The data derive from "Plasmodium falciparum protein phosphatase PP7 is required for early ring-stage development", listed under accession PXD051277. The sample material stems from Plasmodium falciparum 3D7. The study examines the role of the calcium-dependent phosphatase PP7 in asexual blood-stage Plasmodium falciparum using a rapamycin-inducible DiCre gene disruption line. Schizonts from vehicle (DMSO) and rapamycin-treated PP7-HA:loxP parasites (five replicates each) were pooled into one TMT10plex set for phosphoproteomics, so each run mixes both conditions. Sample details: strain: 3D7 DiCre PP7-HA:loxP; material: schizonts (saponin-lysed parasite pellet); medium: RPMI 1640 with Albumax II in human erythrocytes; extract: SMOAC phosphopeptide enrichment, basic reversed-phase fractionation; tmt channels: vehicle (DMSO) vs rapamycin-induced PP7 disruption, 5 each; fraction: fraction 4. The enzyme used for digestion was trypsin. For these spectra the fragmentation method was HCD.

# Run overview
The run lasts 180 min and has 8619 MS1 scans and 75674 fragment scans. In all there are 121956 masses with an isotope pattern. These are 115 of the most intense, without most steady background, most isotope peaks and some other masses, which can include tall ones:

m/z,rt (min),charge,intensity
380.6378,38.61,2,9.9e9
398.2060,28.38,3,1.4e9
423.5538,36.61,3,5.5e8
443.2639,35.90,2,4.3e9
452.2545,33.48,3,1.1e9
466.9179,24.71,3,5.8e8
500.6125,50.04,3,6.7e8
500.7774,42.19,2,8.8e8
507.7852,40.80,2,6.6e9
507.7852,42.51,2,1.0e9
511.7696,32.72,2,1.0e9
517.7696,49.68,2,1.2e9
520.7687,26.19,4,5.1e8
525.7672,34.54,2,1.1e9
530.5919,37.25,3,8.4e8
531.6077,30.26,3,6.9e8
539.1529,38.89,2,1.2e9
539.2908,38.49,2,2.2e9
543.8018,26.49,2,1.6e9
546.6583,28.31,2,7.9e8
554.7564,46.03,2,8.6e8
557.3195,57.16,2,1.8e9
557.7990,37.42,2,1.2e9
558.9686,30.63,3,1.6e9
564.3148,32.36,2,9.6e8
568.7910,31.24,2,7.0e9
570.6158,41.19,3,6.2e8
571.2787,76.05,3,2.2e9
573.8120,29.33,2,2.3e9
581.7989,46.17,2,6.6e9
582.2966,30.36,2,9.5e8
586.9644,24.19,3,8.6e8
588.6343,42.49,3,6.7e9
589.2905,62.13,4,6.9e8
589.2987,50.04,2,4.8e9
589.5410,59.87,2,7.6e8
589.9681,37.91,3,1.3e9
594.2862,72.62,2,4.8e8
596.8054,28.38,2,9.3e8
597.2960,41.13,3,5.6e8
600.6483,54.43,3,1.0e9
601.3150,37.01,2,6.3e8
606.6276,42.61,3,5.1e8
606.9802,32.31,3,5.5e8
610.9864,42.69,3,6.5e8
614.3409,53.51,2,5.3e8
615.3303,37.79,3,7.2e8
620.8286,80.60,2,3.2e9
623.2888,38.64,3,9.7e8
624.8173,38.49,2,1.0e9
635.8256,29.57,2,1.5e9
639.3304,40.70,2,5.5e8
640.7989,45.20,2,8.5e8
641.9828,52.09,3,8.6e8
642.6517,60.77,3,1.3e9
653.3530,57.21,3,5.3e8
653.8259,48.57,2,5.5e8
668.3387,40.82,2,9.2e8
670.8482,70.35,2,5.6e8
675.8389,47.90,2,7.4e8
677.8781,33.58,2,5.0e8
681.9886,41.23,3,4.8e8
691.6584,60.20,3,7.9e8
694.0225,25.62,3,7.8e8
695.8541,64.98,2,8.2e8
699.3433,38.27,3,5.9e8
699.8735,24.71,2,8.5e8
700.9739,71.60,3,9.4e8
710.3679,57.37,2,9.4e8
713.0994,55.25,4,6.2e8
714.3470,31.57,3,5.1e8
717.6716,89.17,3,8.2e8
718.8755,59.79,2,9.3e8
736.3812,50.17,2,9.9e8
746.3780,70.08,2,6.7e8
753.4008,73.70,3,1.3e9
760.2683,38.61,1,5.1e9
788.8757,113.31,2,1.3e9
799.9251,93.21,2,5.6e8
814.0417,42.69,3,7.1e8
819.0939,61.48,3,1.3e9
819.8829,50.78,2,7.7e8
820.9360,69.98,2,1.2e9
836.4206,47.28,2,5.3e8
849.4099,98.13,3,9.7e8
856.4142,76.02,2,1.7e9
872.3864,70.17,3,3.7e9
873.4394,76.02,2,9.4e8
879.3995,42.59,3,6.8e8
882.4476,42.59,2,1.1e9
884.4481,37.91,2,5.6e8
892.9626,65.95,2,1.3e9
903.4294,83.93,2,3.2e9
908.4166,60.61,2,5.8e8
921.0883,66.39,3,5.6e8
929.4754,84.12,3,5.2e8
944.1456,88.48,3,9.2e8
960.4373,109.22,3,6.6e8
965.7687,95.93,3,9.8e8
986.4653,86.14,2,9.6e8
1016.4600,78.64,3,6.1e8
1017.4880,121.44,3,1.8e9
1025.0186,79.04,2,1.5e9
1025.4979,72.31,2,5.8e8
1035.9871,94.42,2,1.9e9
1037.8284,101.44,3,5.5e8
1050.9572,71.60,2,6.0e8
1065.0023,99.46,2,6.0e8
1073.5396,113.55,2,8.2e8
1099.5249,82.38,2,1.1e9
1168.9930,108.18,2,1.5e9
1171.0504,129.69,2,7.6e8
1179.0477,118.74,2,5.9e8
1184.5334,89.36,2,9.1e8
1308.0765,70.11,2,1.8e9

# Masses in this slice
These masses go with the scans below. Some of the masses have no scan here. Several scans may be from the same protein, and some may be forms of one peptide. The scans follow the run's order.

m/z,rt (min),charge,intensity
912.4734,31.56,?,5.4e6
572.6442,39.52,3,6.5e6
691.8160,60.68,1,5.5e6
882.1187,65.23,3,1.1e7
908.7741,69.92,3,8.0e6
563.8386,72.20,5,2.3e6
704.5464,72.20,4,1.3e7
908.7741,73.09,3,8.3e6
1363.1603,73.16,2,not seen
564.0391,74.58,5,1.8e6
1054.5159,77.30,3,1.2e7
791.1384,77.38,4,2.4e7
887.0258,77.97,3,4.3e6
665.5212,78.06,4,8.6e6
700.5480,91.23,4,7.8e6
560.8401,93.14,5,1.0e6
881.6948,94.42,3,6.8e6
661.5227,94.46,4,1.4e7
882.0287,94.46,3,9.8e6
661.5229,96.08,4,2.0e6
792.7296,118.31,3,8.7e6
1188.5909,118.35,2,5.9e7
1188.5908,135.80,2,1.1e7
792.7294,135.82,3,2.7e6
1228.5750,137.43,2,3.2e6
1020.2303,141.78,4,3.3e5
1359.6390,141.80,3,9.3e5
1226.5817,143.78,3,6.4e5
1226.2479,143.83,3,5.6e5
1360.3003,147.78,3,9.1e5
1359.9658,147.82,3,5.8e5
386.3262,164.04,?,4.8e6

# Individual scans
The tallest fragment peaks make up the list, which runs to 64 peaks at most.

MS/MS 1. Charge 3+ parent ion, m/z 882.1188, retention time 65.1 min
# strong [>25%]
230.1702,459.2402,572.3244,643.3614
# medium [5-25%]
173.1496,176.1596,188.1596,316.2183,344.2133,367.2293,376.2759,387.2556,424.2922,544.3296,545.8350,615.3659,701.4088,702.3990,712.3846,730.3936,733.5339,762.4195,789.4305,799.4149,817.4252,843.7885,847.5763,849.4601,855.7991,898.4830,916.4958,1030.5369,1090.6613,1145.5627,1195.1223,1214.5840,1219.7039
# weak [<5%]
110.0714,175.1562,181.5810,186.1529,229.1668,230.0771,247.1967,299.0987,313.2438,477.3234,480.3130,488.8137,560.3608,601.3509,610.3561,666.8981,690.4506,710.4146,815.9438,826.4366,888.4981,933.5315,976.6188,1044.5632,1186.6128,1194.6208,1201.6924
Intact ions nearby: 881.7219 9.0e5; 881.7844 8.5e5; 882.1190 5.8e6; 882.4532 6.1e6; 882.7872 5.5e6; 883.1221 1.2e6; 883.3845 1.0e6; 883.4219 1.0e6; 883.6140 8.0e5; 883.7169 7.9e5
Putative peptide: [TMT6plex]-NDLASSVNDS[Phospho]IENENK[TMT6plex]K[TMT6plex] [0.99]
Protein: Tripartite motif protein, putative (PF3D7_1307900, Q8IEN6)
Labelled peaks: internal ND 230.0771; intact tag 230.1702; a1 316.2183; b1 344.2133; y1 376.2759; y3++ 424.2922; b2 459.2402; y4++ 488.8137; a3 544.3296; y5++ 545.8350; b3 572.3244; y6-H2O++ 601.3509; y6++ 610.3561; a4 615.3659; b4 643.3614; y7++ 666.8981; y8-H3PO4++ 701.4088; a5 702.3990; b5-H2O 712.3846; b5 730.3936; y2 733.5339; a6 789.4305; b6-H2O 799.4149; y10-H3PO4++ 815.9438; b6 817.4252; y3 847.5763; parent-H3PO4+++ 849.4601; a7 888.4981; b7-H2O 898.4830; b7 916.4958; y4 976.6188; b8 1030.5369; y15-H3PO4++ 1044.5632; y5 1090.6613; b9 1145.5627; y6-H2O 1201.6924; b10-H3PO4 1214.5840; y6 1219.7039

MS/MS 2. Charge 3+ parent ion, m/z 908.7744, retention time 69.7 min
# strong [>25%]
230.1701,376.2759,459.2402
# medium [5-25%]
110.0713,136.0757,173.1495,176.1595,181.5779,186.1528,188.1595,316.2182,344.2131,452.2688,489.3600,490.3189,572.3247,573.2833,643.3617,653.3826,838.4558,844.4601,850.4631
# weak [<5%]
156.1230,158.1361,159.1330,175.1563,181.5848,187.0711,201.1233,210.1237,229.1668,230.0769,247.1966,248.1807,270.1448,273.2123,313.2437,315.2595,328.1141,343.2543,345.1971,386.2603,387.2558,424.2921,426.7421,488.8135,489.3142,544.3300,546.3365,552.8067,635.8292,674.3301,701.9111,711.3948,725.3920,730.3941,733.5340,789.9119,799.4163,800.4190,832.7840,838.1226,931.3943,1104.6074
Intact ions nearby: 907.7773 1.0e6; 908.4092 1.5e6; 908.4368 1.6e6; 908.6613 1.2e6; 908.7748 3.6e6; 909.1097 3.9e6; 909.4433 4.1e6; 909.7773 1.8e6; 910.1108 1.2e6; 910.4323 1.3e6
Relative to scan 1, the neutral mass is about 79.97 Da heavier. The peaks in common include that scan's b2, b3, b4, b5, y1, y2, y3++ and y4++.
Putative peptide: [TMT6plex]-NDLASS[Phospho]VNDS[Phospho]IENENK[TMT6plex]K[TMT6plex] [0.95]
Protein: Tripartite motif protein, putative (PF3D7_1307900, Q8IEN6)
Labelled peaks: intact tag 230.1701; a1 316.2182; b1 344.2131; y1 376.2759; y3++ 424.2921; b2 459.2402; y4++ 488.8135; y4++ isotope 489.3142; a3 544.3300; b3 572.3247; b4 643.3617; b5 730.3941; y2 733.5340; b6-H3PO4 799.4163

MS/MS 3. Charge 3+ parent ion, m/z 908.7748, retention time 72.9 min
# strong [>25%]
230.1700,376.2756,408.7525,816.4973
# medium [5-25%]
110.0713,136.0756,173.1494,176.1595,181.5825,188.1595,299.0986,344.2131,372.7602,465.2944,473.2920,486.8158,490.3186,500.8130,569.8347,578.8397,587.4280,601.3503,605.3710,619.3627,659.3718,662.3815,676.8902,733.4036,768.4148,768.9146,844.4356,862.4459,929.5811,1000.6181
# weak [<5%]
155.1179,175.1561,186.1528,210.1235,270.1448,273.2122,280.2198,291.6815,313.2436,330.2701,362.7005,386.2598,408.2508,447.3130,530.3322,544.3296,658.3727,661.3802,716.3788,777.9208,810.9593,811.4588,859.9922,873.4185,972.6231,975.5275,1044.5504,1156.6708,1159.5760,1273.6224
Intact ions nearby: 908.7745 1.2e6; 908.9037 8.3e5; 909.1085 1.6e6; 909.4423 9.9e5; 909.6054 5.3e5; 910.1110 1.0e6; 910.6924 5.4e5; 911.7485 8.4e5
Putative peptide: [TMT6plex]-K[TMT6plex]NDLASS[Phospho]VNDS[Phospho]IENENK[TMT6plex] [0.95]
Protein: Tripartite motif protein, putative (PF3D7_1307900, Q8IEN6)
Labelled peaks: intact tag 230.1700; y1 376.2756; b3++ 408.7525; b4++ 465.2944; y2-NH3 473.2920; y2 490.3186; b5++ 500.8130; b6++ 544.3296; b7-H3PO4++ 578.8397; b1 587.4280; y3-H2O 601.3503; y3 619.3627; y4-NH3 716.3788; y4 733.4036; b3 816.4973; y5-H2O 844.4356; y5 862.4459; b4 929.5811; a5 972.6231; y6 975.5275; b5 1000.6181; y7-H3PO4 1044.5504; b7-H3PO4 1156.6708; y8-H3PO4 1159.5760; y9-H3PO4 1273.6224

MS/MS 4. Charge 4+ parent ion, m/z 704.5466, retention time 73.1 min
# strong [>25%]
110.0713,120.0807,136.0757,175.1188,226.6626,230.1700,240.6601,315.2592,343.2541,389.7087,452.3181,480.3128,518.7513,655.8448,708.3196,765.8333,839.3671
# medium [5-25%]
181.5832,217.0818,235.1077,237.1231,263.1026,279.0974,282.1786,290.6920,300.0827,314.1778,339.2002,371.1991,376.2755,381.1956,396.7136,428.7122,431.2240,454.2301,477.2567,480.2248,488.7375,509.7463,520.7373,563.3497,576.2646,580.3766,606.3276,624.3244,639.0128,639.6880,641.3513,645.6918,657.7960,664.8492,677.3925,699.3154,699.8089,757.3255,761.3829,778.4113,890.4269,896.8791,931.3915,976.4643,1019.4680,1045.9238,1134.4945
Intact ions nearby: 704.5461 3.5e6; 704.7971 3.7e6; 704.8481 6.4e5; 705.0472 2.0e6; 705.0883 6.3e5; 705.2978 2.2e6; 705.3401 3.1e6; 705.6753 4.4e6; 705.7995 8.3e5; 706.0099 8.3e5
Putative peptide: [TMT6plex]-LHM[Oxidation]NDS[Phospho]DFDTYDEEHFYRR [0.99]
Protein: Tripartite motif protein, putative (PF3D7_1307900, Q8IEN6)
Labelled peaks: imm H 110.0713; imm F 120.0807; imm Y 136.0757; y1 175.1188; internal DT 217.0818; intact tag 230.1700; internal DF-CO 235.1077; b2++ 240.6601; internal DF 263.1026; internal YD 279.0974; b3++ 314.1778; a1 315.2592; b1 343.2541; b4++ 371.1991; y5-NH3++ 381.1956; y5++ 389.7087; b5++ 428.7122; a2 452.3181; y6++ 454.2301; y3-NH3 477.2567; b2 480.3128; y7-H2O++ 509.7463; y7++ 518.7513; b7-H3PO4++ 520.7373; b3-CH4SO 563.3497; y8++ 576.2646; y4-NH3 624.3244; y4 641.3513; y9++ 657.7960; b4-CH4SO 677.3925; y10-H2O++ 699.3154; y10-NH3++ 699.8089; y10++ 708.3196; y11-NH3++ 757.3255; y5-NH3 761.3829; y11++ 765.8333; y5 778.4113; y12++ 839.3671; y6-NH3 890.4269; y13++ 896.8791; y14-H3PO4++ 931.3915; y7-NH3 1019.4680; y16-H3PO4++ 1045.9238; y8-NH3 1134.4945

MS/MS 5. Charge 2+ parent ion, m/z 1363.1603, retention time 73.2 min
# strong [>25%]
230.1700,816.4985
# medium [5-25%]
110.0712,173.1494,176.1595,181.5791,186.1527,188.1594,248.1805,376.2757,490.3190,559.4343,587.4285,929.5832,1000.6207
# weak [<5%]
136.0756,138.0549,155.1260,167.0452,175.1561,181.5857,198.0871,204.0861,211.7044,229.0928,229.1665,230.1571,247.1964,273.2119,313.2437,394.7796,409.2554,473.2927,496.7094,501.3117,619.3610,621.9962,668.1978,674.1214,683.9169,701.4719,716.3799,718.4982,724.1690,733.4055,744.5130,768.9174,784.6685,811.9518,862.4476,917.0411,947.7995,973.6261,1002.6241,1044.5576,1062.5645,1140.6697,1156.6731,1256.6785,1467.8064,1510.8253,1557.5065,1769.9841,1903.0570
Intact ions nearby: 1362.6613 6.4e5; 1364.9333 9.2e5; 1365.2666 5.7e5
Putative peptide: [TMT6plex]-K[TMT6plex]NDLASS[Phospho]VNDS[Phospho]IENENK[TMT6plex] at M+1 [0.40] / [TMT6plex]-K[TMT6plex]NDLAS[Phospho]SVNDS[Phospho]IENENK[TMT6plex] at M+1 [0.35] / [TMT6plex]-K[TMT6plex]NDLAS[Phospho]S[Phospho]VNDSIENENK[TMT6plex] at M+1 [0.25]
The doubt is over which residue is modified.
Protein: Tripartite motif protein, putative (PF3D7_1307900, Q8IEN6)
Labelled peaks (best match): intact tag 230.1700; y1 376.2757; y2-NH3 473.2927; y2 490.3190; a1 559.4343; b1 587.4285; y3 619.3610; b2 701.4719; y4-NH3 716.3799; y4 733.4055; b3 816.4985; y5 862.4476; b4 929.5832; b5 1000.6207; y7-H3PO4 1044.5576; b7-H3PO4 1156.6731

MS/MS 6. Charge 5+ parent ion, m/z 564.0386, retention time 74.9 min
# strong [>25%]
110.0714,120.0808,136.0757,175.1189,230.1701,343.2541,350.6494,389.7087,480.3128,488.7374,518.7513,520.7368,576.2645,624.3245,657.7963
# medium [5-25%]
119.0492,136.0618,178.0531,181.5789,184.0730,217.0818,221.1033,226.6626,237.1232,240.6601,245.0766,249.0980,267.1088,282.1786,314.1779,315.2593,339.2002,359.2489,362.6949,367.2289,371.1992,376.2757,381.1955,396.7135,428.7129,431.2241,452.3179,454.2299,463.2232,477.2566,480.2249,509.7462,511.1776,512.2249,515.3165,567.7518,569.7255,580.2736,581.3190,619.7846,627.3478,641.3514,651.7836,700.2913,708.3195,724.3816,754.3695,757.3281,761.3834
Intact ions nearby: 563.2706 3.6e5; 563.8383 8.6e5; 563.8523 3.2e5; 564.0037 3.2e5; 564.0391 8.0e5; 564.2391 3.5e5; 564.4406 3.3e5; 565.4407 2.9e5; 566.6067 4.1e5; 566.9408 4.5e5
Putative peptide: [TMT6plex]-LHM[Oxidation]NDS[Phospho]DFDTYDEEHFYRR at M+1 [0.99]
Protein: Tripartite motif protein, putative (PF3D7_1307900, Q8IEN6)
Labelled peaks: imm H 110.0714; imm F 120.0808; imm Y 136.0757; y1 175.1189; internal DT 217.0818; intact tag 230.1701; b2++ 240.6601; internal DE 245.0766; internal EH-H2O 249.0980; internal EH 267.1088; b3++ 314.1779; a1 315.2593; b1 343.2541; b4++ 371.1992; y5-NH3++ 381.1955; y5++ 389.7087; b5++ 428.7129; a2 452.3179; y6++ 454.2299; b6-H3PO4++ 463.2232; y3-NH3 477.2566; b2 480.3128; y7-H2O++ 509.7462; internal DEEH 511.1776; y7++ 518.7513; b7-H3PO4++ 520.7368; y8-NH3++ 567.7518; b7++ 569.7255; y8++ 576.2645; y4-NH3 624.3245; b3 627.3478; y4 641.3514; b9-H3PO4++ 651.7836; y9++ 657.7963; y10++ 708.3195; y5-NH3 761.3834

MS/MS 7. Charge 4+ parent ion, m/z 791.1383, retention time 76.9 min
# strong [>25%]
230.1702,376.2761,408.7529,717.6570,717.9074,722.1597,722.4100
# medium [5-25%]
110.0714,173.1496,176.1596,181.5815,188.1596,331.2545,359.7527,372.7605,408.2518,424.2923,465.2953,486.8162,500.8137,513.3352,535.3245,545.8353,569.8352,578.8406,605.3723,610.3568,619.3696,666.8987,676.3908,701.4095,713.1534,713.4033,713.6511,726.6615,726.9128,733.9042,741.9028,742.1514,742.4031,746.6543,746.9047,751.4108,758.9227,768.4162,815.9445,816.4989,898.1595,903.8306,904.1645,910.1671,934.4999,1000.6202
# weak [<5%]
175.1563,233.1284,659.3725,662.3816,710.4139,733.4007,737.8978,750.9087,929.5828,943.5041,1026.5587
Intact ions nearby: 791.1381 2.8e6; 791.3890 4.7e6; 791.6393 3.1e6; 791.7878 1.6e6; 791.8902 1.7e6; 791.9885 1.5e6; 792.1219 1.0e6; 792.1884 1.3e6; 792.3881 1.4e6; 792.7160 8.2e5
Compared with scan 3, this peptide measures about 437.22 Da heavier. Recurring here: scan 3's b3, b3++, b4, b4++, b5, b5++ and y1.
Putative peptide: [TMT6plex]-K[TMT6plex]NDLAS[Phospho]S[Phospho]VNDS[Phospho]IENENK[TMT6plex]K[TMT6plex] [0.98]
Protein: Tripartite motif protein, putative (PF3D7_1307900, Q8IEN6)
Labelled peaks: intact tag 230.1702; y1 376.2761; b3++ 408.7529; y3++ 424.2923; b4++ 465.2953; b5++ 500.8137; b6-H3PO4++ 535.3245; y5++ 545.8353; y6++ 610.3568; y7++ 666.8987; y8-H3PO4++ 701.4095; y9-H3PO4++ 758.9227; y10-H3PO4++ 815.9445; b3 816.4989; b4 929.5828; b5 1000.6202

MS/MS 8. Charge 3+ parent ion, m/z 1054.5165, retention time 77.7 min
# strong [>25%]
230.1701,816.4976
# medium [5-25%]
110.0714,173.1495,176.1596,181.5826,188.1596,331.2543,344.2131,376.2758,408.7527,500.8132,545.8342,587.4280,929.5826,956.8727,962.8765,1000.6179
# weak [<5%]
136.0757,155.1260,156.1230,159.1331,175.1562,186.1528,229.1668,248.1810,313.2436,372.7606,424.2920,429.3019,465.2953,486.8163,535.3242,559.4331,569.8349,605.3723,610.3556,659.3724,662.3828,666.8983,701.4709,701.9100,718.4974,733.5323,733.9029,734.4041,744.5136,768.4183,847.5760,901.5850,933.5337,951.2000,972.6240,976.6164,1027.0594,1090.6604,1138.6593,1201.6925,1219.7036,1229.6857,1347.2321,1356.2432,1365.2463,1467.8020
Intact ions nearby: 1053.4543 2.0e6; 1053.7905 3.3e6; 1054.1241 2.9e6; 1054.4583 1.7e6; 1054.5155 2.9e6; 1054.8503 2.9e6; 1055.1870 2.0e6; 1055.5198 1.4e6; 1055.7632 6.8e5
Same neutral mass as scan 7, at another charge. Recurring here: scan 7's b4++, b5, b5++, y1, y3++, y5++, y6++ and y7++.
Putative peptide: [TMT6plex]-K[TMT6plex]NDLAS[Phospho]S[Phospho]VNDS[Phospho]IENENK[TMT6plex]K[TMT6plex] [0.98]
Protein: Tripartite motif protein, putative (PF3D7_1307900, Q8IEN6)
Labelled peaks: intact tag 230.1701; y1 376.2758; b3++ 408.7527; y3++ 424.2920; b4++ 465.2953; b5++ 500.8132; b6-H3PO4++ 535.3242; y5++ 545.8342; a1 559.4331; b1 587.4280; y6++ 610.3556; y7++ 666.8983; b2 701.4709; y2 733.5323; b3 816.4976; y3 847.5760; a4 901.5850; b4 929.5826; a5 972.6240; y4 976.6164; b5 1000.6179; y5 1090.6604; y6-H2O 1201.6925; y6 1219.7036

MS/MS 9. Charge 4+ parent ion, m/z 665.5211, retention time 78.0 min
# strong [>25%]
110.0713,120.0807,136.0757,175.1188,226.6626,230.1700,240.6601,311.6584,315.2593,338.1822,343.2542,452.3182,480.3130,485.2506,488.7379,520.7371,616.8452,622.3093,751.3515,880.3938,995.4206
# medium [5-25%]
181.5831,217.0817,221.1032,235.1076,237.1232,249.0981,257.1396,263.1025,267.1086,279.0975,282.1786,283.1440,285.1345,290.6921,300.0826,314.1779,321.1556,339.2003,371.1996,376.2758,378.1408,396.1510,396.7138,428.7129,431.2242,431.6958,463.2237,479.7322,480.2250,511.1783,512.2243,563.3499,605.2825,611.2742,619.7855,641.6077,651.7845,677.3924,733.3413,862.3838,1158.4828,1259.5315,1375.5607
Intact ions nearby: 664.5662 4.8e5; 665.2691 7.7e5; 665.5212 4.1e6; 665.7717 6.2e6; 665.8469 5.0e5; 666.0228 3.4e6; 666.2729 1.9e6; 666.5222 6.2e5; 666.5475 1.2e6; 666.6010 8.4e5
Relative to scan 4, the neutral mass is about 156.10 Da lighter. Shared peaks include scan 4's b1, b2, b2++, b3++, b4++, b5++ and y1. Moved by the same mass, divided by the ion's charge: scan 4's y4 to 485.2506 (y3 here), y5 to 622.3093 (y4 here), y5++ to 311.6584 (y4++ here).
Putative peptide: [TMT6plex]-LHM[Oxidation]NDS[Phospho]DFDTYDEEHFYR [0.99]
Protein: Tripartite motif protein, putative (PF3D7_1307900, Q8IEN6)
Labelled peaks: imm H 110.0713; imm F 120.0807; imm Y 136.0757; y1 175.1188; internal DT 217.0817; intact tag 230.1700; internal DF-CO 235.1076; b2++ 240.6601; internal EH-H2O 249.0981; internal HF-CO 257.1396; internal DF 263.1025; internal EH 267.1086; internal YD 279.0975; internal HF 285.1345; y4++ 311.6584; b3++ 314.1779; a1 315.2593; y2-NH3 321.1556; y2 338.1822; b1 343.2542; b4++ 371.1996; internal EEH-H2O 378.1408; internal EEH 396.1510; b5++ 428.7129; y6-H2O++ 431.6958; a2 452.3182; b6-H3PO4++ 463.2237; b2 480.3130; y3 485.2506; internal DEEH 511.1783; b7-H3PO4++ 520.7371; b3-CH4SO 563.3499; y4-NH3 605.2825; y4 622.3093; b9-H3PO4++ 651.7845; b4-CH4SO 677.3924; y5-H2O 733.3413; y5 751.3515; y6-H2O 862.3838; y6 880.3938; y7 995.4206; y8 1158.4828; y9 1259.5315

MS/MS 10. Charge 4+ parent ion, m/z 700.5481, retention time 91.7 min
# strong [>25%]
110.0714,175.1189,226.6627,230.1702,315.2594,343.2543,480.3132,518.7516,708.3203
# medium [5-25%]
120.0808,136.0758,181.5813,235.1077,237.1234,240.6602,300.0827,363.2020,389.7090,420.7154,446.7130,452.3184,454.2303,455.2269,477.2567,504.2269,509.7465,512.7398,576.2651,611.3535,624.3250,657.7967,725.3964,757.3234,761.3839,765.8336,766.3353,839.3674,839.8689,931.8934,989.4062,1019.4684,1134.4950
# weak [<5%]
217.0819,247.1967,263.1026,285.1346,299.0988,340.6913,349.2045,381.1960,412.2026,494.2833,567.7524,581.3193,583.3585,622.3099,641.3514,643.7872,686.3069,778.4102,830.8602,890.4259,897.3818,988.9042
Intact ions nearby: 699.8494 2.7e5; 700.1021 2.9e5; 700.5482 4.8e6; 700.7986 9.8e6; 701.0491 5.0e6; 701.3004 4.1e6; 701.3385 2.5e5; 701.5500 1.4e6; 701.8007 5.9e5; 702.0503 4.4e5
Relative to scan 4, this peptide measures about 15.99 Da lighter. Recurring here: scan 4's y5++, y6++, y7++, y8++, y9++, y10++, y11++ and y12++. Moved by the same mass, divided by the ion's charge: that scan's b4++ to 363.2020, b5++ to 420.7154.
Putative peptide: [TMT6plex]-LHMNDS[Phospho]DFDTYDEEHFYRR [0.99]
Protein: Tripartite motif protein, putative (PF3D7_1307900, Q8IEN6)
Labelled peaks: imm H 110.0714; imm F 120.0808; imm Y 136.0758; y1 175.1189; internal DT 217.0819; intact tag 230.1702; internal DF-CO 235.1077; b2++ 240.6602; internal DF 263.1026; internal HF 285.1346; a1 315.2594; b1 343.2543; b4++ 363.2020; y5-NH3++ 381.1960; y5++ 389.7090; b5-NH3++ 412.2026; b5++ 420.7154; a2 452.3184; y6++ 454.2303; b6-H3PO4++ 455.2269; y3-NH3 477.2567; b2 480.3132; y3 494.2833; y7-H2O++ 509.7465; b7-H3PO4++ 512.7398; y7++ 518.7516; y8-NH3++ 567.7524; y8++ 576.2651; a3 583.3585; b3 611.3535; y4-NH3 624.3250; y4 641.3514; b9-H3PO4++ 643.7872; y9++ 657.7967; y10++ 708.3203; b4 725.3964; y11-NH3++ 757.3234; y5-NH3 761.3839; y11++ 765.8336; y11++ isotope 766.3353; y5 778.4102; y12-NH3++ 830.8602; y12++ 839.3674; y12++ isotope 839.8689; y6-NH3 890.4259; y15-H3PO4++ 988.9042; b6-H2O 989.4062; y7-NH3 1019.4684; y8-NH3 1134.4950

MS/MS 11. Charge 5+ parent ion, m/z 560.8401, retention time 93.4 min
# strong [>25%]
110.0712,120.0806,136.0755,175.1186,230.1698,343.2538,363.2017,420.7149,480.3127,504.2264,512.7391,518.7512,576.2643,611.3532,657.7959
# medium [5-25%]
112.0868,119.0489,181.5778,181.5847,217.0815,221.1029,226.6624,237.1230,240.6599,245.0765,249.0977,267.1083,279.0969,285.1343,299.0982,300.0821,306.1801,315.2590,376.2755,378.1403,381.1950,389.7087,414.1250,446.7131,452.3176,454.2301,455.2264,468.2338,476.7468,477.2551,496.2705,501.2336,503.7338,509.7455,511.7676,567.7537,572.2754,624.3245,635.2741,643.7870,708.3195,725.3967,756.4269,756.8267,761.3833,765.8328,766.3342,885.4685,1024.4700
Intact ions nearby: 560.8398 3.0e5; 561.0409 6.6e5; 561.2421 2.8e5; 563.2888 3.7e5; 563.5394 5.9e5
Putative peptide: [TMT6plex]-LHMNDS[Phospho]DFDTYDEEHFYRR at M+1 [0.99]
Protein: Tripartite motif protein, putative (PF3D7_1307900, Q8IEN6)
Labelled peaks: imm H 110.0712; imm R-NH3 112.0868; imm F 120.0806; imm Y 136.0755; y1 175.1186; internal DT 217.0815; intact tag 230.1698; b2++ 240.6599; internal DE 245.0765; internal EH-H2O 249.0977; internal EH 267.1083; internal YD 279.0969; internal HF 285.1343; b3++ 306.1801; a1 315.2590; b1 343.2538; b4++ 363.2017; y5-NH3++ 381.1950; y5++ 389.7087; b5++ 420.7149; a2 452.3176; y6++ 454.2301; b6-H3PO4++ 455.2264; y3-NH3 477.2551; b2 480.3127; y7-H2O++ 509.7455; b7-H3PO4++ 512.7391; y7++ 518.7512; y8-NH3++ 567.7537; y8++ 576.2643; b3 611.3532; y4-NH3 624.3245; b9-H3PO4++ 643.7870; y9++ 657.7959; y10++ 708.3195; b4 725.3967; y11-H2O++ 756.8267; y5-NH3 761.3833; y11++ 765.8328; y11++ isotope 766.3342; b7-H3PO4 1024.4700

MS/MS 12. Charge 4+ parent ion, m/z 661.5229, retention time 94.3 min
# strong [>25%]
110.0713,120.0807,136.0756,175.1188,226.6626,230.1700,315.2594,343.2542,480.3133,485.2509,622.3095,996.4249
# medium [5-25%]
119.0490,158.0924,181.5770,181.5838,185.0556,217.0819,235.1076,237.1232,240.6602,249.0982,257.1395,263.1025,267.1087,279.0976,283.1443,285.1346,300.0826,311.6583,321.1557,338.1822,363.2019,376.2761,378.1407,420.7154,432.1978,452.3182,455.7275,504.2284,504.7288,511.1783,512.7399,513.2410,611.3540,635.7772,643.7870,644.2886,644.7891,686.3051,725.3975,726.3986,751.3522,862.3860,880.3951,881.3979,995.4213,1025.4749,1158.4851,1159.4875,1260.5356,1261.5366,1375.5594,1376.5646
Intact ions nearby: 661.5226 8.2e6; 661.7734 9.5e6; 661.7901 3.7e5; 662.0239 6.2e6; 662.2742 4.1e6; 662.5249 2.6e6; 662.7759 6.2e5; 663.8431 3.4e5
Compared with scan 9, the neutral mass is about 15.99 Da lighter. Recurring here: that scan's y2, y3, y4, y4++, y5, y6, y7 and y8. Shifted by that mass, divided by the ion's charge: scan 9's b4++ to 363.2019, b5++ to 420.7154.
Putative peptide: [TMT6plex]-LHMNDS[Phospho]DFDTYDEEHFYR [0.99]
Protein: Tripartite motif protein, putative (PF3D7_1307900, Q8IEN6)
Labelled peaks: imm H 110.0713; imm F 120.0807; imm Y 136.0756; y1-NH3 158.0924; y1 175.1188; internal DT 217.0819; intact tag 230.1700; internal DF-CO 235.1076; b2++ 240.6602; internal EH-H2O 249.0982; internal HF-CO 257.1395; internal DF 263.1025; internal EH 267.1087; internal YD 279.0976; internal HF 285.1346; y4++ 311.6583; a1 315.2594; y2-NH3 321.1557; y2 338.1822; b1 343.2542; b4++ 363.2019; b5++ 420.7154; a2 452.3182; b2 480.3133; y3 485.2509; internal DEEH 511.1783; b7-H3PO4++ 512.7399; b7-H3PO4++ isotope 513.2410; b3 611.3540; y4 622.3095; b9-H3PO4++ 643.7870; b9-H3PO4++ isotope 644.2886; b9-H3PO4++ 2nd isotope 644.7891; b4 725.3975; y5 751.3522; y6-H2O 862.3860; y6 880.3951; y7 995.4213; y7 isotope 996.4249; y8 1158.4851

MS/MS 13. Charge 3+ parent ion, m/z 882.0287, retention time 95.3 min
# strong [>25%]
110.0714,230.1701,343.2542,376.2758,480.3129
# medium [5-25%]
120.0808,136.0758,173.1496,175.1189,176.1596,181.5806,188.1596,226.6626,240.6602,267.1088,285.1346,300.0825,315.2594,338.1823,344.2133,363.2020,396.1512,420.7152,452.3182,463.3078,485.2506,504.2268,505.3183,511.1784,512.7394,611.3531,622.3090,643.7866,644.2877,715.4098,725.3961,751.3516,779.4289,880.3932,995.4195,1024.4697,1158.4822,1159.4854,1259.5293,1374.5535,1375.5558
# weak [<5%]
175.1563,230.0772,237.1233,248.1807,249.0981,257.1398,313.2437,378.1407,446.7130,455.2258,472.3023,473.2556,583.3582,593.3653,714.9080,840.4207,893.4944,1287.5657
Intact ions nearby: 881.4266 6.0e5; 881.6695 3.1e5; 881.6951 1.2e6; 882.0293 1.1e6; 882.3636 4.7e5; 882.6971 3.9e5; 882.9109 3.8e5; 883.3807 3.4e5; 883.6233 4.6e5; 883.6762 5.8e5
Putative peptide: [TMT6plex]-LHMNDS[Phospho]DFDTYDEEHFYR at M+1 [0.99]
Protein: Tripartite motif protein, putative (PF3D7_1307900, Q8IEN6)
Labelled peaks: imm H 110.0714; imm F 120.0808; imm Y 136.0758; y1 175.1189; internal ND 230.0772; intact tag 230.1701; b2++ 240.6602; internal EH-H2O 249.0981; internal HF-CO 257.1398; internal EH 267.1088; internal HF 285.1346; a1 315.2594; y2 338.1823; b1 343.2542; b4++ 363.2020; internal EEH-H2O 378.1407; internal EEH 396.1512; b5++ 420.7152; a2 452.3182; b6-H3PO4++ 455.2258; b2 480.3129; y3 485.2506; internal DEEH 511.1784; b7-H3PO4++ 512.7394; a3 583.3582; b3 611.3531; y4 622.3090; b9-H3PO4++ 643.7866; b9-H3PO4++ isotope 644.2877; b4 725.3961; y5 751.3516; b5 840.4207; y6 880.3932; y7 995.4195; b7-H3PO4 1024.4697; y8 1158.4822; y8 isotope 1159.4854; y9 1259.5293; y10 1374.5535; y10 isotope 1375.5558

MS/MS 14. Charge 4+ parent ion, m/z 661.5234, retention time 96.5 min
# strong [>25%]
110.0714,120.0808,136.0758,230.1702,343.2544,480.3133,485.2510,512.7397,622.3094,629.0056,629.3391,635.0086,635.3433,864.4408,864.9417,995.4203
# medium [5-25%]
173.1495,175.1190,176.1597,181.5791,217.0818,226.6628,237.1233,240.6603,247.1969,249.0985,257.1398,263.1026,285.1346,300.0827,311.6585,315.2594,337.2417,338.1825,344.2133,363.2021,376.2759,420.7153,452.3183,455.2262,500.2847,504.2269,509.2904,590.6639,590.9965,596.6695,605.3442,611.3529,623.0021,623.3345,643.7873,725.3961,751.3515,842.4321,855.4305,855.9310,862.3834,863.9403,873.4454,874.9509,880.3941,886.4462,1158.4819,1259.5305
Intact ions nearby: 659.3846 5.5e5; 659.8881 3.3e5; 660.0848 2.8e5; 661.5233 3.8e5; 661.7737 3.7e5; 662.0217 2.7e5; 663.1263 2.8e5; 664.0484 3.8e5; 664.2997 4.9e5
The same precursor as scan 12, but 2 min later. Shared peaks include scan 12's y2, y3, y4, y4++, y5, y6, y7 and y8.
Putative peptide: [TMT6plex]-LHMNDS[Phospho]DFDTYDEEHFYR [0.99]
Protein: Tripartite motif protein, putative (PF3D7_1307900, Q8IEN6)
Labelled peaks: imm H 110.0714; imm F 120.0808; imm Y 136.0758; y1 175.1190; internal DT 217.0818; intact tag 230.1702; b2++ 240.6603; internal HF-CO 257.1398; internal DF 263.1026; internal HF 285.1346; y4++ 311.6585; a1 315.2594; y2 338.1825; b1 343.2544; b4++ 363.2021; b5++ 420.7153; a2 452.3183; b6-H3PO4++ 455.2262; b2 480.3133; y3 485.2510; b7-H3PO4++ 512.7397; b3 611.3529; y4 622.3094; b9-H3PO4++ 643.7873; b4 725.3961; y5 751.3515; y6-H2O 862.3834; y6 880.3941; y7 995.4203; y8 1158.4819; y9 1259.5305

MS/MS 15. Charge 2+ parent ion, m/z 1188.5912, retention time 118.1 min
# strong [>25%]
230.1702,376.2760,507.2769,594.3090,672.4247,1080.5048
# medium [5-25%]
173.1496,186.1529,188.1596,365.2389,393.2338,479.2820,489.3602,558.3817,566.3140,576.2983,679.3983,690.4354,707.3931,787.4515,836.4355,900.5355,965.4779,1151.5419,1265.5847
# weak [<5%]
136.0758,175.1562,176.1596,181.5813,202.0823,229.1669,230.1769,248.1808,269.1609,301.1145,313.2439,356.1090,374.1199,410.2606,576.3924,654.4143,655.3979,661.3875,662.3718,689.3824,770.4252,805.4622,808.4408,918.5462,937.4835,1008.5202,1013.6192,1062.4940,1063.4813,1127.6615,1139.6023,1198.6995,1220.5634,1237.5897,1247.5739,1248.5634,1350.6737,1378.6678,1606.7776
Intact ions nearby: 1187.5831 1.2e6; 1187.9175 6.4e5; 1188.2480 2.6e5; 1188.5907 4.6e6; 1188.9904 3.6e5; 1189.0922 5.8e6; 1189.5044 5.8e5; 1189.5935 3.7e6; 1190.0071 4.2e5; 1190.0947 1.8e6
Putative peptide: [TMT6plex]-YNSIEEDANILDNS[Phospho]LK[TMT6plex] [0.99]
Protein: Tripartite motif protein, putative (PF3D7_1307900, Q8IEN6)
Labelled peaks: imm Y 136.0758; internal NS 202.0823; intact tag 230.1702; internal DAN 301.1145; internal EED-H2O 356.1090; a1 365.2389; internal EED 374.1199; y1 376.2760; b1 393.2338; a2 479.2820; y2 489.3602; b2 507.2769; y3-H3PO4 558.3817; a3 566.3140; b3-H2O 576.2983; b3 594.3090; y4-H3PO4 672.4247; a4 679.3983; b4-H2O 689.3824; b4 707.3931; y5-H3PO4 787.4515; a5 808.4408; b5 836.4355; y6-H3PO4 900.5355; a6 937.4835; b6 965.4779; y7-H3PO4 1013.6192; b7-H2O 1062.4940; b7-NH3 1063.4813; b7 1080.5048; y8-H3PO4 1127.6615; parent-H3PO4++ 1139.6023; b8 1151.5419; y9-H3PO4 1198.6995; a9 1237.5897; b9-H2O 1247.5739; b9-NH3 1248.5634; b9 1265.5847; a10 1350.6737; b10 1378.6678; b12 1606.7776

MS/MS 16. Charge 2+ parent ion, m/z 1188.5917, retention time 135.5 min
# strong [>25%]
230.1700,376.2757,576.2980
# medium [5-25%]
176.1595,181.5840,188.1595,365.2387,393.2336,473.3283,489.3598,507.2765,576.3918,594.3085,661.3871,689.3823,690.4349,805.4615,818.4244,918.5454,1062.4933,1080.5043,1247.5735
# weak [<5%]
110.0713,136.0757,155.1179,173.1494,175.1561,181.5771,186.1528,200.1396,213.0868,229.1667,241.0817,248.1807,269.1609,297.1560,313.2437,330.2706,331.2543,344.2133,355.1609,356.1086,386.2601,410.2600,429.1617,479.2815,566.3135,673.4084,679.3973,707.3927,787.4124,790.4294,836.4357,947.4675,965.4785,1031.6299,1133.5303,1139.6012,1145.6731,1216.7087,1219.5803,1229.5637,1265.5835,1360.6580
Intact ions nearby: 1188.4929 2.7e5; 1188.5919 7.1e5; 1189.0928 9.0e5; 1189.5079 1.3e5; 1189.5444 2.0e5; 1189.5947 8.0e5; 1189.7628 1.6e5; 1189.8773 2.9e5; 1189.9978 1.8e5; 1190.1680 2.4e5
Same precursor as scan 15, but 17 min later. A modification may sit on another residue here, which would move the fragments between the two sites. Recurring here: scan 15's b1, b2, y1 and y2.
Putative peptide: [TMT6plex]-YNS[Phospho]IEEDANILDNSLK[TMT6plex] [0.99]
Protein: Tripartite motif protein, putative (PF3D7_1307900, Q8IEN6)
Labelled peaks: imm Y 136.0757; intact tag 230.1700; a1 365.2387; y1 376.2757; b1 393.2336; a2 479.2815; y2 489.3598; b2 507.2765; b3-H3PO4 576.2980; y3 576.3918; y4-NH3 673.4084; b4-H3PO4 689.3823; y4 690.4349; y5 805.4615; b5-H3PO4 818.4244; y6 918.5454; b6-H3PO4 947.4675; y7 1031.6299; b7-H3PO4 1062.4933; b8-H3PO4 1133.5303; parent-H3PO4++ 1139.6012; y8 1145.6731; y9 1216.7087; b9-H3PO4 1247.5735; b10-H3PO4 1360.6580

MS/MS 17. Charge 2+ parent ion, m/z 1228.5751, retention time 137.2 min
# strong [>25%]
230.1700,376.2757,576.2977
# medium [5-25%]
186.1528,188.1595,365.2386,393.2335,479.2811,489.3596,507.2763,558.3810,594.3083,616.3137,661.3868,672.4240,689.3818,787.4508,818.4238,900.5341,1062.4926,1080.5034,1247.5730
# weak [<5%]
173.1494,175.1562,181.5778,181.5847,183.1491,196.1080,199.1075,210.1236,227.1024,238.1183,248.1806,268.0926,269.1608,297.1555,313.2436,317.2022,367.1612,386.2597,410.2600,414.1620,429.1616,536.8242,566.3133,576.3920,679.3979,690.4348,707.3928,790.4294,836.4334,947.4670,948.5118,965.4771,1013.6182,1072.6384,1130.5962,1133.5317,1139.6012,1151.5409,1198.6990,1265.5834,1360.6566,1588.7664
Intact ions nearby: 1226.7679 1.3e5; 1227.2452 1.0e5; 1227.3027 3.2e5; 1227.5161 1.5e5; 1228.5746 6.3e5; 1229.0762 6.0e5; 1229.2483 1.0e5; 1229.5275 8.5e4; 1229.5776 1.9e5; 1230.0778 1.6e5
Against scan 16, this peptide measures about 79.97 Da heavier. The peaks in common include scan 16's b1, b2, y1 and y2.
Putative peptide: [TMT6plex]-YNS[Phospho]IEEDANILDNS[Phospho]LK[TMT6plex] [0.99]
Protein: Tripartite motif protein, putative (PF3D7_1307900, Q8IEN6)
Labelled peaks: intact tag 230.1700; a1 365.2386; y1 376.2757; b1 393.2335; a2 479.2811; y2 489.3596; b2 507.2763; y3-H3PO4 558.3810; b3-H3PO4 576.2977; y4-H3PO4 672.4240; b4-H3PO4 689.3818; y5-H3PO4 787.4508; b5-H3PO4 818.4238; y6-H3PO4 900.5341; b6-H3PO4 947.4670; y7-H3PO4 1013.6182; b7-H3PO4 1062.4926; b8-H3PO4 1133.5317; y9-H3PO4 1198.6990; b9-H3PO4 1247.5730; b10-H3PO4 1360.6566; b12-H3PO4 1588.7664

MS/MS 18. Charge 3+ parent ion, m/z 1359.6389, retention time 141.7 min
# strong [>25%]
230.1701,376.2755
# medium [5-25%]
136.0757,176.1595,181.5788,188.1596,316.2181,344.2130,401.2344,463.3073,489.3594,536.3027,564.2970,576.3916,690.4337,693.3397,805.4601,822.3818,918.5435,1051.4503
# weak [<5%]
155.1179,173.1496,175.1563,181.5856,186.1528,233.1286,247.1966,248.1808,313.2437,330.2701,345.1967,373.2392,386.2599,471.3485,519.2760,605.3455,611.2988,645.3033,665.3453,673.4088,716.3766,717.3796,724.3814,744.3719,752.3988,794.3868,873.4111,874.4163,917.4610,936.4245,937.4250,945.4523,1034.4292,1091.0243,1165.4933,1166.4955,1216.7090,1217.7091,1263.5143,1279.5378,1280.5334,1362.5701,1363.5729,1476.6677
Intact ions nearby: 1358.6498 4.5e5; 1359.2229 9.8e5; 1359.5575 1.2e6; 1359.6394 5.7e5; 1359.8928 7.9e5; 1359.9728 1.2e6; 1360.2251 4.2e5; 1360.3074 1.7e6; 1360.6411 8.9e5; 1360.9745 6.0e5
Putative peptide: [TMT6plex]-NGYEENDNNT[Phospho]LK[TMT6plex]YNS[Phospho]IEEDANILDNSLK[TMT6plex] [0.45] / [TMT6plex]-NGYEENDNNTLK[TMT6plex]Y[Phospho]NS[Phospho]IEEDANILDNSLK[TMT6plex] [0.30] / [TMT6plex]-NGYEENDNNT[Phospho]LK[TMT6plex]Y[Phospho]NSIEEDANILDNSLK[TMT6plex] [0.20]
The doubt is over which residue is modified.
Protein: Tripartite motif protein, putative (PF3D7_1307900, Q8IEN6)
Labelled peaks (best match): imm Y 136.0757; intact tag 230.1701; a1 316.2181; b1 344.2130; a2 373.2392; y1 376.2755; b2 401.2344; y2-H2O 471.3485; y2 489.3594; a3 536.3027; b3 564.2970; y3 576.3916; a4 665.3453; y4-NH3 673.4088; y4 690.4337; b4 693.3397; a5 794.3868; y5 805.4601; b5 822.3818; y6 918.5435; b6 936.4245; b6 isotope 937.4250; b7-NH3 1034.4292; b7 1051.4503; b8 1165.4933; b8 isotope 1166.4955; y9 1216.7090; y9 isotope 1217.7091; b9 1279.5378; b9 isotope 1280.5334; b10-H3PO4 1362.5701; b10-H3PO4 isotope 1363.5729

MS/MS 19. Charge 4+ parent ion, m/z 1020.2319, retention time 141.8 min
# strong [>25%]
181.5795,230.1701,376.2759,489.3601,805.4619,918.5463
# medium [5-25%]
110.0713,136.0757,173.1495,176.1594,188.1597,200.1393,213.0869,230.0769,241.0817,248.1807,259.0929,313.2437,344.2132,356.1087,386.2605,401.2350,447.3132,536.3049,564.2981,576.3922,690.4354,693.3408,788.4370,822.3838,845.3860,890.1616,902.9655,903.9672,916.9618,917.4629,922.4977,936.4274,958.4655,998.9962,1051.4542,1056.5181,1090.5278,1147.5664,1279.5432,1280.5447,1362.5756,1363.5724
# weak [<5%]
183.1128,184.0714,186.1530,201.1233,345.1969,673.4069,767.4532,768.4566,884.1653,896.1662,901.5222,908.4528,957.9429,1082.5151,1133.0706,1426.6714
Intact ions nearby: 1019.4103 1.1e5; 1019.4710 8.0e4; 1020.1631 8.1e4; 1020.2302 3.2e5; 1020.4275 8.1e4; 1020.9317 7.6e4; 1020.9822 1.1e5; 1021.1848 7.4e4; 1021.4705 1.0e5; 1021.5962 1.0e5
Putative peptide: [TMT6plex]-NGYEENDNNT[Phospho]LK[TMT6plex]YNS[Phospho]IEEDANILDNSLK[TMT6plex] at M+1 [0.60] / [TMT6plex]-NGYEENDNNT[Phospho]LK[TMT6plex]Y[Phospho]NSIEEDANILDNSLK[TMT6plex] at M+1 [0.30] / [TMT6plex]-NGYEENDNNTLK[TMT6plex]Y[Phospho]NS[Phospho]IEEDANILDNSLK[TMT6plex] at M+1 [0.05]
The doubt is over which residue is modified.
Protein: Tripartite motif protein, putative (PF3D7_1307900, Q8IEN6)
Labelled peaks (best match): imm Y 136.0757; internal SL-H2O 183.1128; internal SL 201.1233; internal ND 230.0769; intact tag 230.1701; internal EE-H2O 241.0817; internal EE 259.0929; b1 344.2132; y1 376.2759; b2 401.2350; y2 489.3601; a3 536.3049; b3 564.2981; y3 576.3922; y4-NH3 673.4069; y4 690.4354; b4 693.3408; y5-NH3 788.4370; y5 805.4619; b5 822.3838; y6-NH3 901.5222; b12-H3PO4++ 916.9618; b12-H3PO4++ isotope 917.4629; y6 918.5463; b6 936.4274; b7 1051.4542; b9 1279.5432; b9 isotope 1280.5447; b10-H3PO4 1362.5756; b10-H3PO4 isotope 1363.5724

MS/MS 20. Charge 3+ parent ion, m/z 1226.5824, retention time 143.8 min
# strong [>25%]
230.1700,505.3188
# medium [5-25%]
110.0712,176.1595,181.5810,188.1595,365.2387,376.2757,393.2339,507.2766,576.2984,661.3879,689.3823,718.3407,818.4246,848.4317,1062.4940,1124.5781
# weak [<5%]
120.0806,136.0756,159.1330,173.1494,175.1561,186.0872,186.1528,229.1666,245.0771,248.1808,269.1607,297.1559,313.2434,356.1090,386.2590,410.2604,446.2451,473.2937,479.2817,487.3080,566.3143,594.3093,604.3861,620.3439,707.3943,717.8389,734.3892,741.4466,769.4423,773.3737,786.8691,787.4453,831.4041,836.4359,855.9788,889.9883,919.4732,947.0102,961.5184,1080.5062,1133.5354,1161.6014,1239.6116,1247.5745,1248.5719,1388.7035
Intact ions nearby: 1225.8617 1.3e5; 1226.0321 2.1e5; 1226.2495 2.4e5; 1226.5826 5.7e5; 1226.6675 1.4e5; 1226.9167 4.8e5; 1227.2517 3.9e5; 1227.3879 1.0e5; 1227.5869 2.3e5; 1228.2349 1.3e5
Putative peptide: [TMT6plex]-YNS[Phospho]IEEDANILDNS[Phospho]LK[TMT6plex]DYINNDEK[TMT6plex] at M+1 [0.99]
Protein: Tripartite motif protein, putative (PF3D7_1307900, Q8IEN6)
Labelled peaks: imm Y 136.0756; internal AN 186.0872; intact tag 230.1700; internal ED 245.0771; a1 365.2387; y1 376.2757; b1 393.2339; internal K[TMT6plex]D 473.2937; a2 479.2817; y2-H2O 487.3080; y2 505.3188; b2 507.2766; b3-H3PO4 576.2984; y3 620.3439; b4-H3PO4 689.3823; y4 734.3892; b5-H3PO4 818.4246; y5-NH3 831.4041; y5 848.4317; y11-H3PO4++ 889.9883; y12-H3PO4++ 947.0102; y6 961.5184; b7-H3PO4 1062.4940; y7 1124.5781; b8-H3PO4 1133.5354; y8 1239.6116; b9-H3PO4 1247.5745; b9-H3PO4 isotope 1248.5719

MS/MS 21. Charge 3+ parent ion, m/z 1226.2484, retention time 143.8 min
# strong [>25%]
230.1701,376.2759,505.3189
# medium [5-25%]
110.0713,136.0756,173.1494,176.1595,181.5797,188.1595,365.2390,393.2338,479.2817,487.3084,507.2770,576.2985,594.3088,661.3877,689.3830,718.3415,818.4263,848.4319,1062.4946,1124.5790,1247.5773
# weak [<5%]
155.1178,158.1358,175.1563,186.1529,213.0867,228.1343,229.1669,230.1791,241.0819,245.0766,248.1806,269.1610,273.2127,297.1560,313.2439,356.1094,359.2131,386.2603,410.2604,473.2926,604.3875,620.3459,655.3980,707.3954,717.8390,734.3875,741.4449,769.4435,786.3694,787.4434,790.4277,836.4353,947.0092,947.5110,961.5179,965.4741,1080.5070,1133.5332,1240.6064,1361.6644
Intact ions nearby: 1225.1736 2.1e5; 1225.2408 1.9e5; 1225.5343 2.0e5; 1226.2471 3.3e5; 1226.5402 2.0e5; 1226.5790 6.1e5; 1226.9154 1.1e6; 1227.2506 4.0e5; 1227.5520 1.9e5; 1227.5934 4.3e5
Against scan 17, the neutral mass is about 1220.59 Da heavier. Shared peaks include that scan's b1, b2 and y1.
Putative peptide: [TMT6plex]-YNS[Phospho]IEEDANILDNS[Phospho]LK[TMT6plex]DYINNDEK[TMT6plex] [0.95]
Protein: Tripartite motif protein, putative (PF3D7_1307900, Q8IEN6)
Labelled peaks: imm Y 136.0756; internal NI 228.1343; intact tag 230.1701; internal ED 245.0766; a1 365.2390; y1 376.2759; b1 393.2338; internal K[TMT6plex]D 473.2926; a2 479.2817; y2-H2O 487.3084; y2 505.3189; b2 507.2770; b3-H3PO4 576.2985; y3 620.3459; b4-H3PO4 689.3830; y4 734.3875; y9-NH3++ 790.4277; b5-H3PO4 818.4263; y5 848.4319; y12-H3PO4++ 947.0092; y6 961.5179; b7-H3PO4 1062.4946; y7 1124.5790; b8-H3PO4 1133.5332; b9-H3PO4 1247.5773

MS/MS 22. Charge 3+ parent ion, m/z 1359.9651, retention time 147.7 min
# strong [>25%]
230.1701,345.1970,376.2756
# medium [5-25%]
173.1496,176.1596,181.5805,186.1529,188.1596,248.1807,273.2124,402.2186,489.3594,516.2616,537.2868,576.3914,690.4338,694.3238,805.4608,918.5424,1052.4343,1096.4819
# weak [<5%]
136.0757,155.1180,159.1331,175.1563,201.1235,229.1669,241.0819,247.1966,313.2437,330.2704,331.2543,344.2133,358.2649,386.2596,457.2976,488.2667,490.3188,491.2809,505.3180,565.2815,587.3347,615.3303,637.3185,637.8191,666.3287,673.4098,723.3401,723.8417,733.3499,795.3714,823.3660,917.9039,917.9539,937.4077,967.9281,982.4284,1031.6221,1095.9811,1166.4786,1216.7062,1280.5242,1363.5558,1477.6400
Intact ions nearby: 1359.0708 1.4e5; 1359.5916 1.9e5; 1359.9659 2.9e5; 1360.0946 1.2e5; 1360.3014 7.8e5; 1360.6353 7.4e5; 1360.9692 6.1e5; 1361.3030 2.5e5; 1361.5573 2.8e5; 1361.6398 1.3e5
Compared with scan 16, the neutral mass is about 1701.70 Da heavier. The peaks in common include that scan's y1, y2, y3, y4, y5, y6, y7 and y9.
Putative peptide: [TMT6plex]-N[Deamidated]GY[Phospho]EENDNNT[Phospho]LK[TMT6plex]YNSIEEDANILDNSLK[TMT6plex] [0.80]
Protein: Tripartite motif protein, putative (PF3D7_1307900, Q8IEN6), if the peptide is right
Labelled peaks: imm Y 136.0757; intact tag 230.1701; b1 345.1970; y1-H2O 358.2649; y1 376.2756; b2 402.2186; y2 489.3594; y3 576.3914; y4-NH3 673.4098; y4 690.4338; y5 805.4608; y6 918.5424; y7 1031.6221; b14-H3PO4++ 1095.9811; y9 1216.7062

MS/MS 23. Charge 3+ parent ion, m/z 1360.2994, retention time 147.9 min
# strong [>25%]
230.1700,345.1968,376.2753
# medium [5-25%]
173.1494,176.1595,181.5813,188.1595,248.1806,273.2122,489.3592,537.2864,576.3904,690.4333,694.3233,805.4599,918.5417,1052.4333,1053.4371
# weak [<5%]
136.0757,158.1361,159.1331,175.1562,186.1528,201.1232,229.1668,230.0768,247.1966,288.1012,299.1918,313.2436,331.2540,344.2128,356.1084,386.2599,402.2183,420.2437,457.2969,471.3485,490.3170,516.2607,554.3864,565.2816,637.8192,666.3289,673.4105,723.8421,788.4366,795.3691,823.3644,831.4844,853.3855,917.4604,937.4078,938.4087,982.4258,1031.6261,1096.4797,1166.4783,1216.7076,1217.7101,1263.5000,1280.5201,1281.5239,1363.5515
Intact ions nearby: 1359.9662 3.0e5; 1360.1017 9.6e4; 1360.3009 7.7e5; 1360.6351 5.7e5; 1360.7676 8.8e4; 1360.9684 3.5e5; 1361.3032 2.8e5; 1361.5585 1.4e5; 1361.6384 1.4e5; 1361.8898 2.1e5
Putative peptide: [TMT6plex]-N[Deamidated]GY[Phospho]EENDNNT[Phospho]LK[TMT6plex]YNSIEEDANILDNSLK[TMT6plex] at M+1 [0.80]
Protein: Tripartite motif protein, putative (PF3D7_1307900, Q8IEN6), if the peptide is right
Labelled peaks: imm Y 136.0757; intact tag 230.1700; b1 345.1968; y1 376.2753; b2 402.2183; y2-H2O 471.3485; y2 489.3592; y3 576.3904; y4-NH3 673.4105; y4 690.4333; y5-NH3 788.4366; y5 805.4599; y6 918.5417; y7 1031.6261; y9 1216.7076; y9 isotope 1217.7101

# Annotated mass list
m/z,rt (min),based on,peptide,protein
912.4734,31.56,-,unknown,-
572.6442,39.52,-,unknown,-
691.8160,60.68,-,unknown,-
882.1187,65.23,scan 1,[TMT6plex]-NDLASSVNDS[Phospho]IENENK[TMT6plex]K[TMT6plex],"Tripartite motif protein, putative (Q8IEN6)"
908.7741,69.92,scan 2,[TMT6plex]-NDLASS[Phospho]VNDS[Phospho]IENENK[TMT6plex]K[TMT6plex],"Tripartite motif protein, putative (Q8IEN6)"
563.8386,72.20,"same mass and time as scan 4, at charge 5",[TMT6plex]-LHM[Oxidation]NDS[Phospho]DFDTYDEEHFYRR,"Tripartite motif protein, putative (Q8IEN6)"
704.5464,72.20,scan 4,[TMT6plex]-LHM[Oxidation]NDS[Phospho]DFDTYDEEHFYRR,"Tripartite motif protein, putative (Q8IEN6)"
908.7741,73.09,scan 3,[TMT6plex]-K[TMT6plex]NDLASS[Phospho]VNDS[Phospho]IENENK[TMT6plex],"Tripartite motif protein, putative (Q8IEN6)"
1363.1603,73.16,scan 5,[TMT6plex]-K[TMT6plex]NDLASS[Phospho]VNDS[Phospho]IENENK[TMT6plex] at M+1 (site uncertain),"Tripartite motif protein, putative (Q8IEN6)"
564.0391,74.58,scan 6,[TMT6plex]-LHM[Oxidation]NDS[Phospho]DFDTYDEEHFYRR at M+1,"Tripartite motif protein, putative (Q8IEN6)"
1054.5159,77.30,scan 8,[TMT6plex]-K[TMT6plex]NDLAS[Phospho]S[Phospho]VNDS[Phospho]IENENK[TMT6plex]K[TMT6plex],"Tripartite motif protein, putative (Q8IEN6)"
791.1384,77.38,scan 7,[TMT6plex]-K[TMT6plex]NDLAS[Phospho]S[Phospho]VNDS[Phospho]IENENK[TMT6plex]K[TMT6plex],"Tripartite motif protein, putative (Q8IEN6)"
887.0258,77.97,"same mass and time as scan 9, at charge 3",[TMT6plex]-LHM[Oxidation]NDS[Phospho]DFDTYDEEHFYR,"Tripartite motif protein, putative (Q8IEN6)"
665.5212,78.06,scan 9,[TMT6plex]-LHM[Oxidation]NDS[Phospho]DFDTYDEEHFYR,"Tripartite motif protein, putative (Q8IEN6)"
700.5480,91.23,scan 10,[TMT6plex]-LHMNDS[Phospho]DFDTYDEEHFYRR,"Tripartite motif protein, putative (Q8IEN6)"
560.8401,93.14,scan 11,[TMT6plex]-LHMNDS[Phospho]DFDTYDEEHFYRR at M+1,"Tripartite motif protein, putative (Q8IEN6)"
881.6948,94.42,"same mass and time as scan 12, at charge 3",[TMT6plex]-LHMNDS[Phospho]DFDTYDEEHFYR,"Tripartite motif protein, putative (Q8IEN6)"
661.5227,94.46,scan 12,[TMT6plex]-LHMNDS[Phospho]DFDTYDEEHFYR,"Tripartite motif protein, putative (Q8IEN6)"
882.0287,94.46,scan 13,[TMT6plex]-LHMNDS[Phospho]DFDTYDEEHFYR at M+1,"Tripartite motif protein, putative (Q8IEN6)"
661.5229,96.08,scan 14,[TMT6plex]-LHMNDS[Phospho]DFDTYDEEHFYR,"Tripartite motif protein, putative (Q8IEN6)"
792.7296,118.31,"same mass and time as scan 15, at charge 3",[TMT6plex]-YNSIEEDANILDNS[Phospho]LK[TMT6plex],"Tripartite motif protein, putative (Q8IEN6)"
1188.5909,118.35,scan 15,[TMT6plex]-YNSIEEDANILDNS[Phospho]LK[TMT6plex],"Tripartite motif protein, putative (Q8IEN6)"
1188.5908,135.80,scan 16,[TMT6plex]-YNS[Phospho]IEEDANILDNSLK[TMT6plex],"Tripartite motif protein, putative (Q8IEN6)"
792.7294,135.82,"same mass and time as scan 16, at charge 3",[TMT6plex]-YNS[Phospho]IEEDANILDNSLK[TMT6plex],"Tripartite motif protein, putative (Q8IEN6)"
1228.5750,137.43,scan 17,[TMT6plex]-YNS[Phospho]IEEDANILDNS[Phospho]LK[TMT6plex],"Tripartite motif protein, putative (Q8IEN6)"
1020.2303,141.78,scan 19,[TMT6plex]-NGYEENDNNT[Phospho]LK[TMT6plex]YNS[Phospho]IEEDANILDNSLK[TMT6plex] at M+1 (site uncertain),"Tripartite motif protein, putative (Q8IEN6)"
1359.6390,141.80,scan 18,[TMT6plex]-NGYEENDNNT[Phospho]LK[TMT6plex]YNS[Phospho]IEEDANILDNSLK[TMT6plex] (site uncertain),"Tripartite motif protein, putative (Q8IEN6)"
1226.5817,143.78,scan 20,[TMT6plex]-YNS[Phospho]IEEDANILDNS[Phospho]LK[TMT6plex]DYINNDEK[TMT6plex] at M+1,"Tripartite motif protein, putative (Q8IEN6)"
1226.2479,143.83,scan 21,[TMT6plex]-YNS[Phospho]IEEDANILDNS[Phospho]LK[TMT6plex]DYINNDEK[TMT6plex],"Tripartite motif protein, putative (Q8IEN6)"
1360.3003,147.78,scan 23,[TMT6plex]-N[Deamidated]GY[Phospho]EENDNNT[Phospho]LK[TMT6plex]YNSIEEDANILDNSLK[TMT6plex] at M+1 (uncertain),"Tripartite motif protein, putative (Q8IEN6), if the peptide is right"
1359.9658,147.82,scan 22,[TMT6plex]-N[Deamidated]GY[Phospho]EENDNNT[Phospho]LK[TMT6plex]YNSIEEDANILDNSLK[TMT6plex] (uncertain),"Tripartite motif protein, putative (Q8IEN6), if the peptide is right"
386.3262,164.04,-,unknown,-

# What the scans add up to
- Scans 1, 2, 3, 4, 5, 6, 7, 8, 9, 10, 11, 12, 13, 14, 15, 16, 17, 18, 19, 20 and 21: 8 peptides of Tripartite motif protein, putative (PF3D7_1307900, Q8IEN6). These scans cover residues 34-51, 198-233 and 406-424 of its 886 residues. Scans 22 and 23 may belong here too.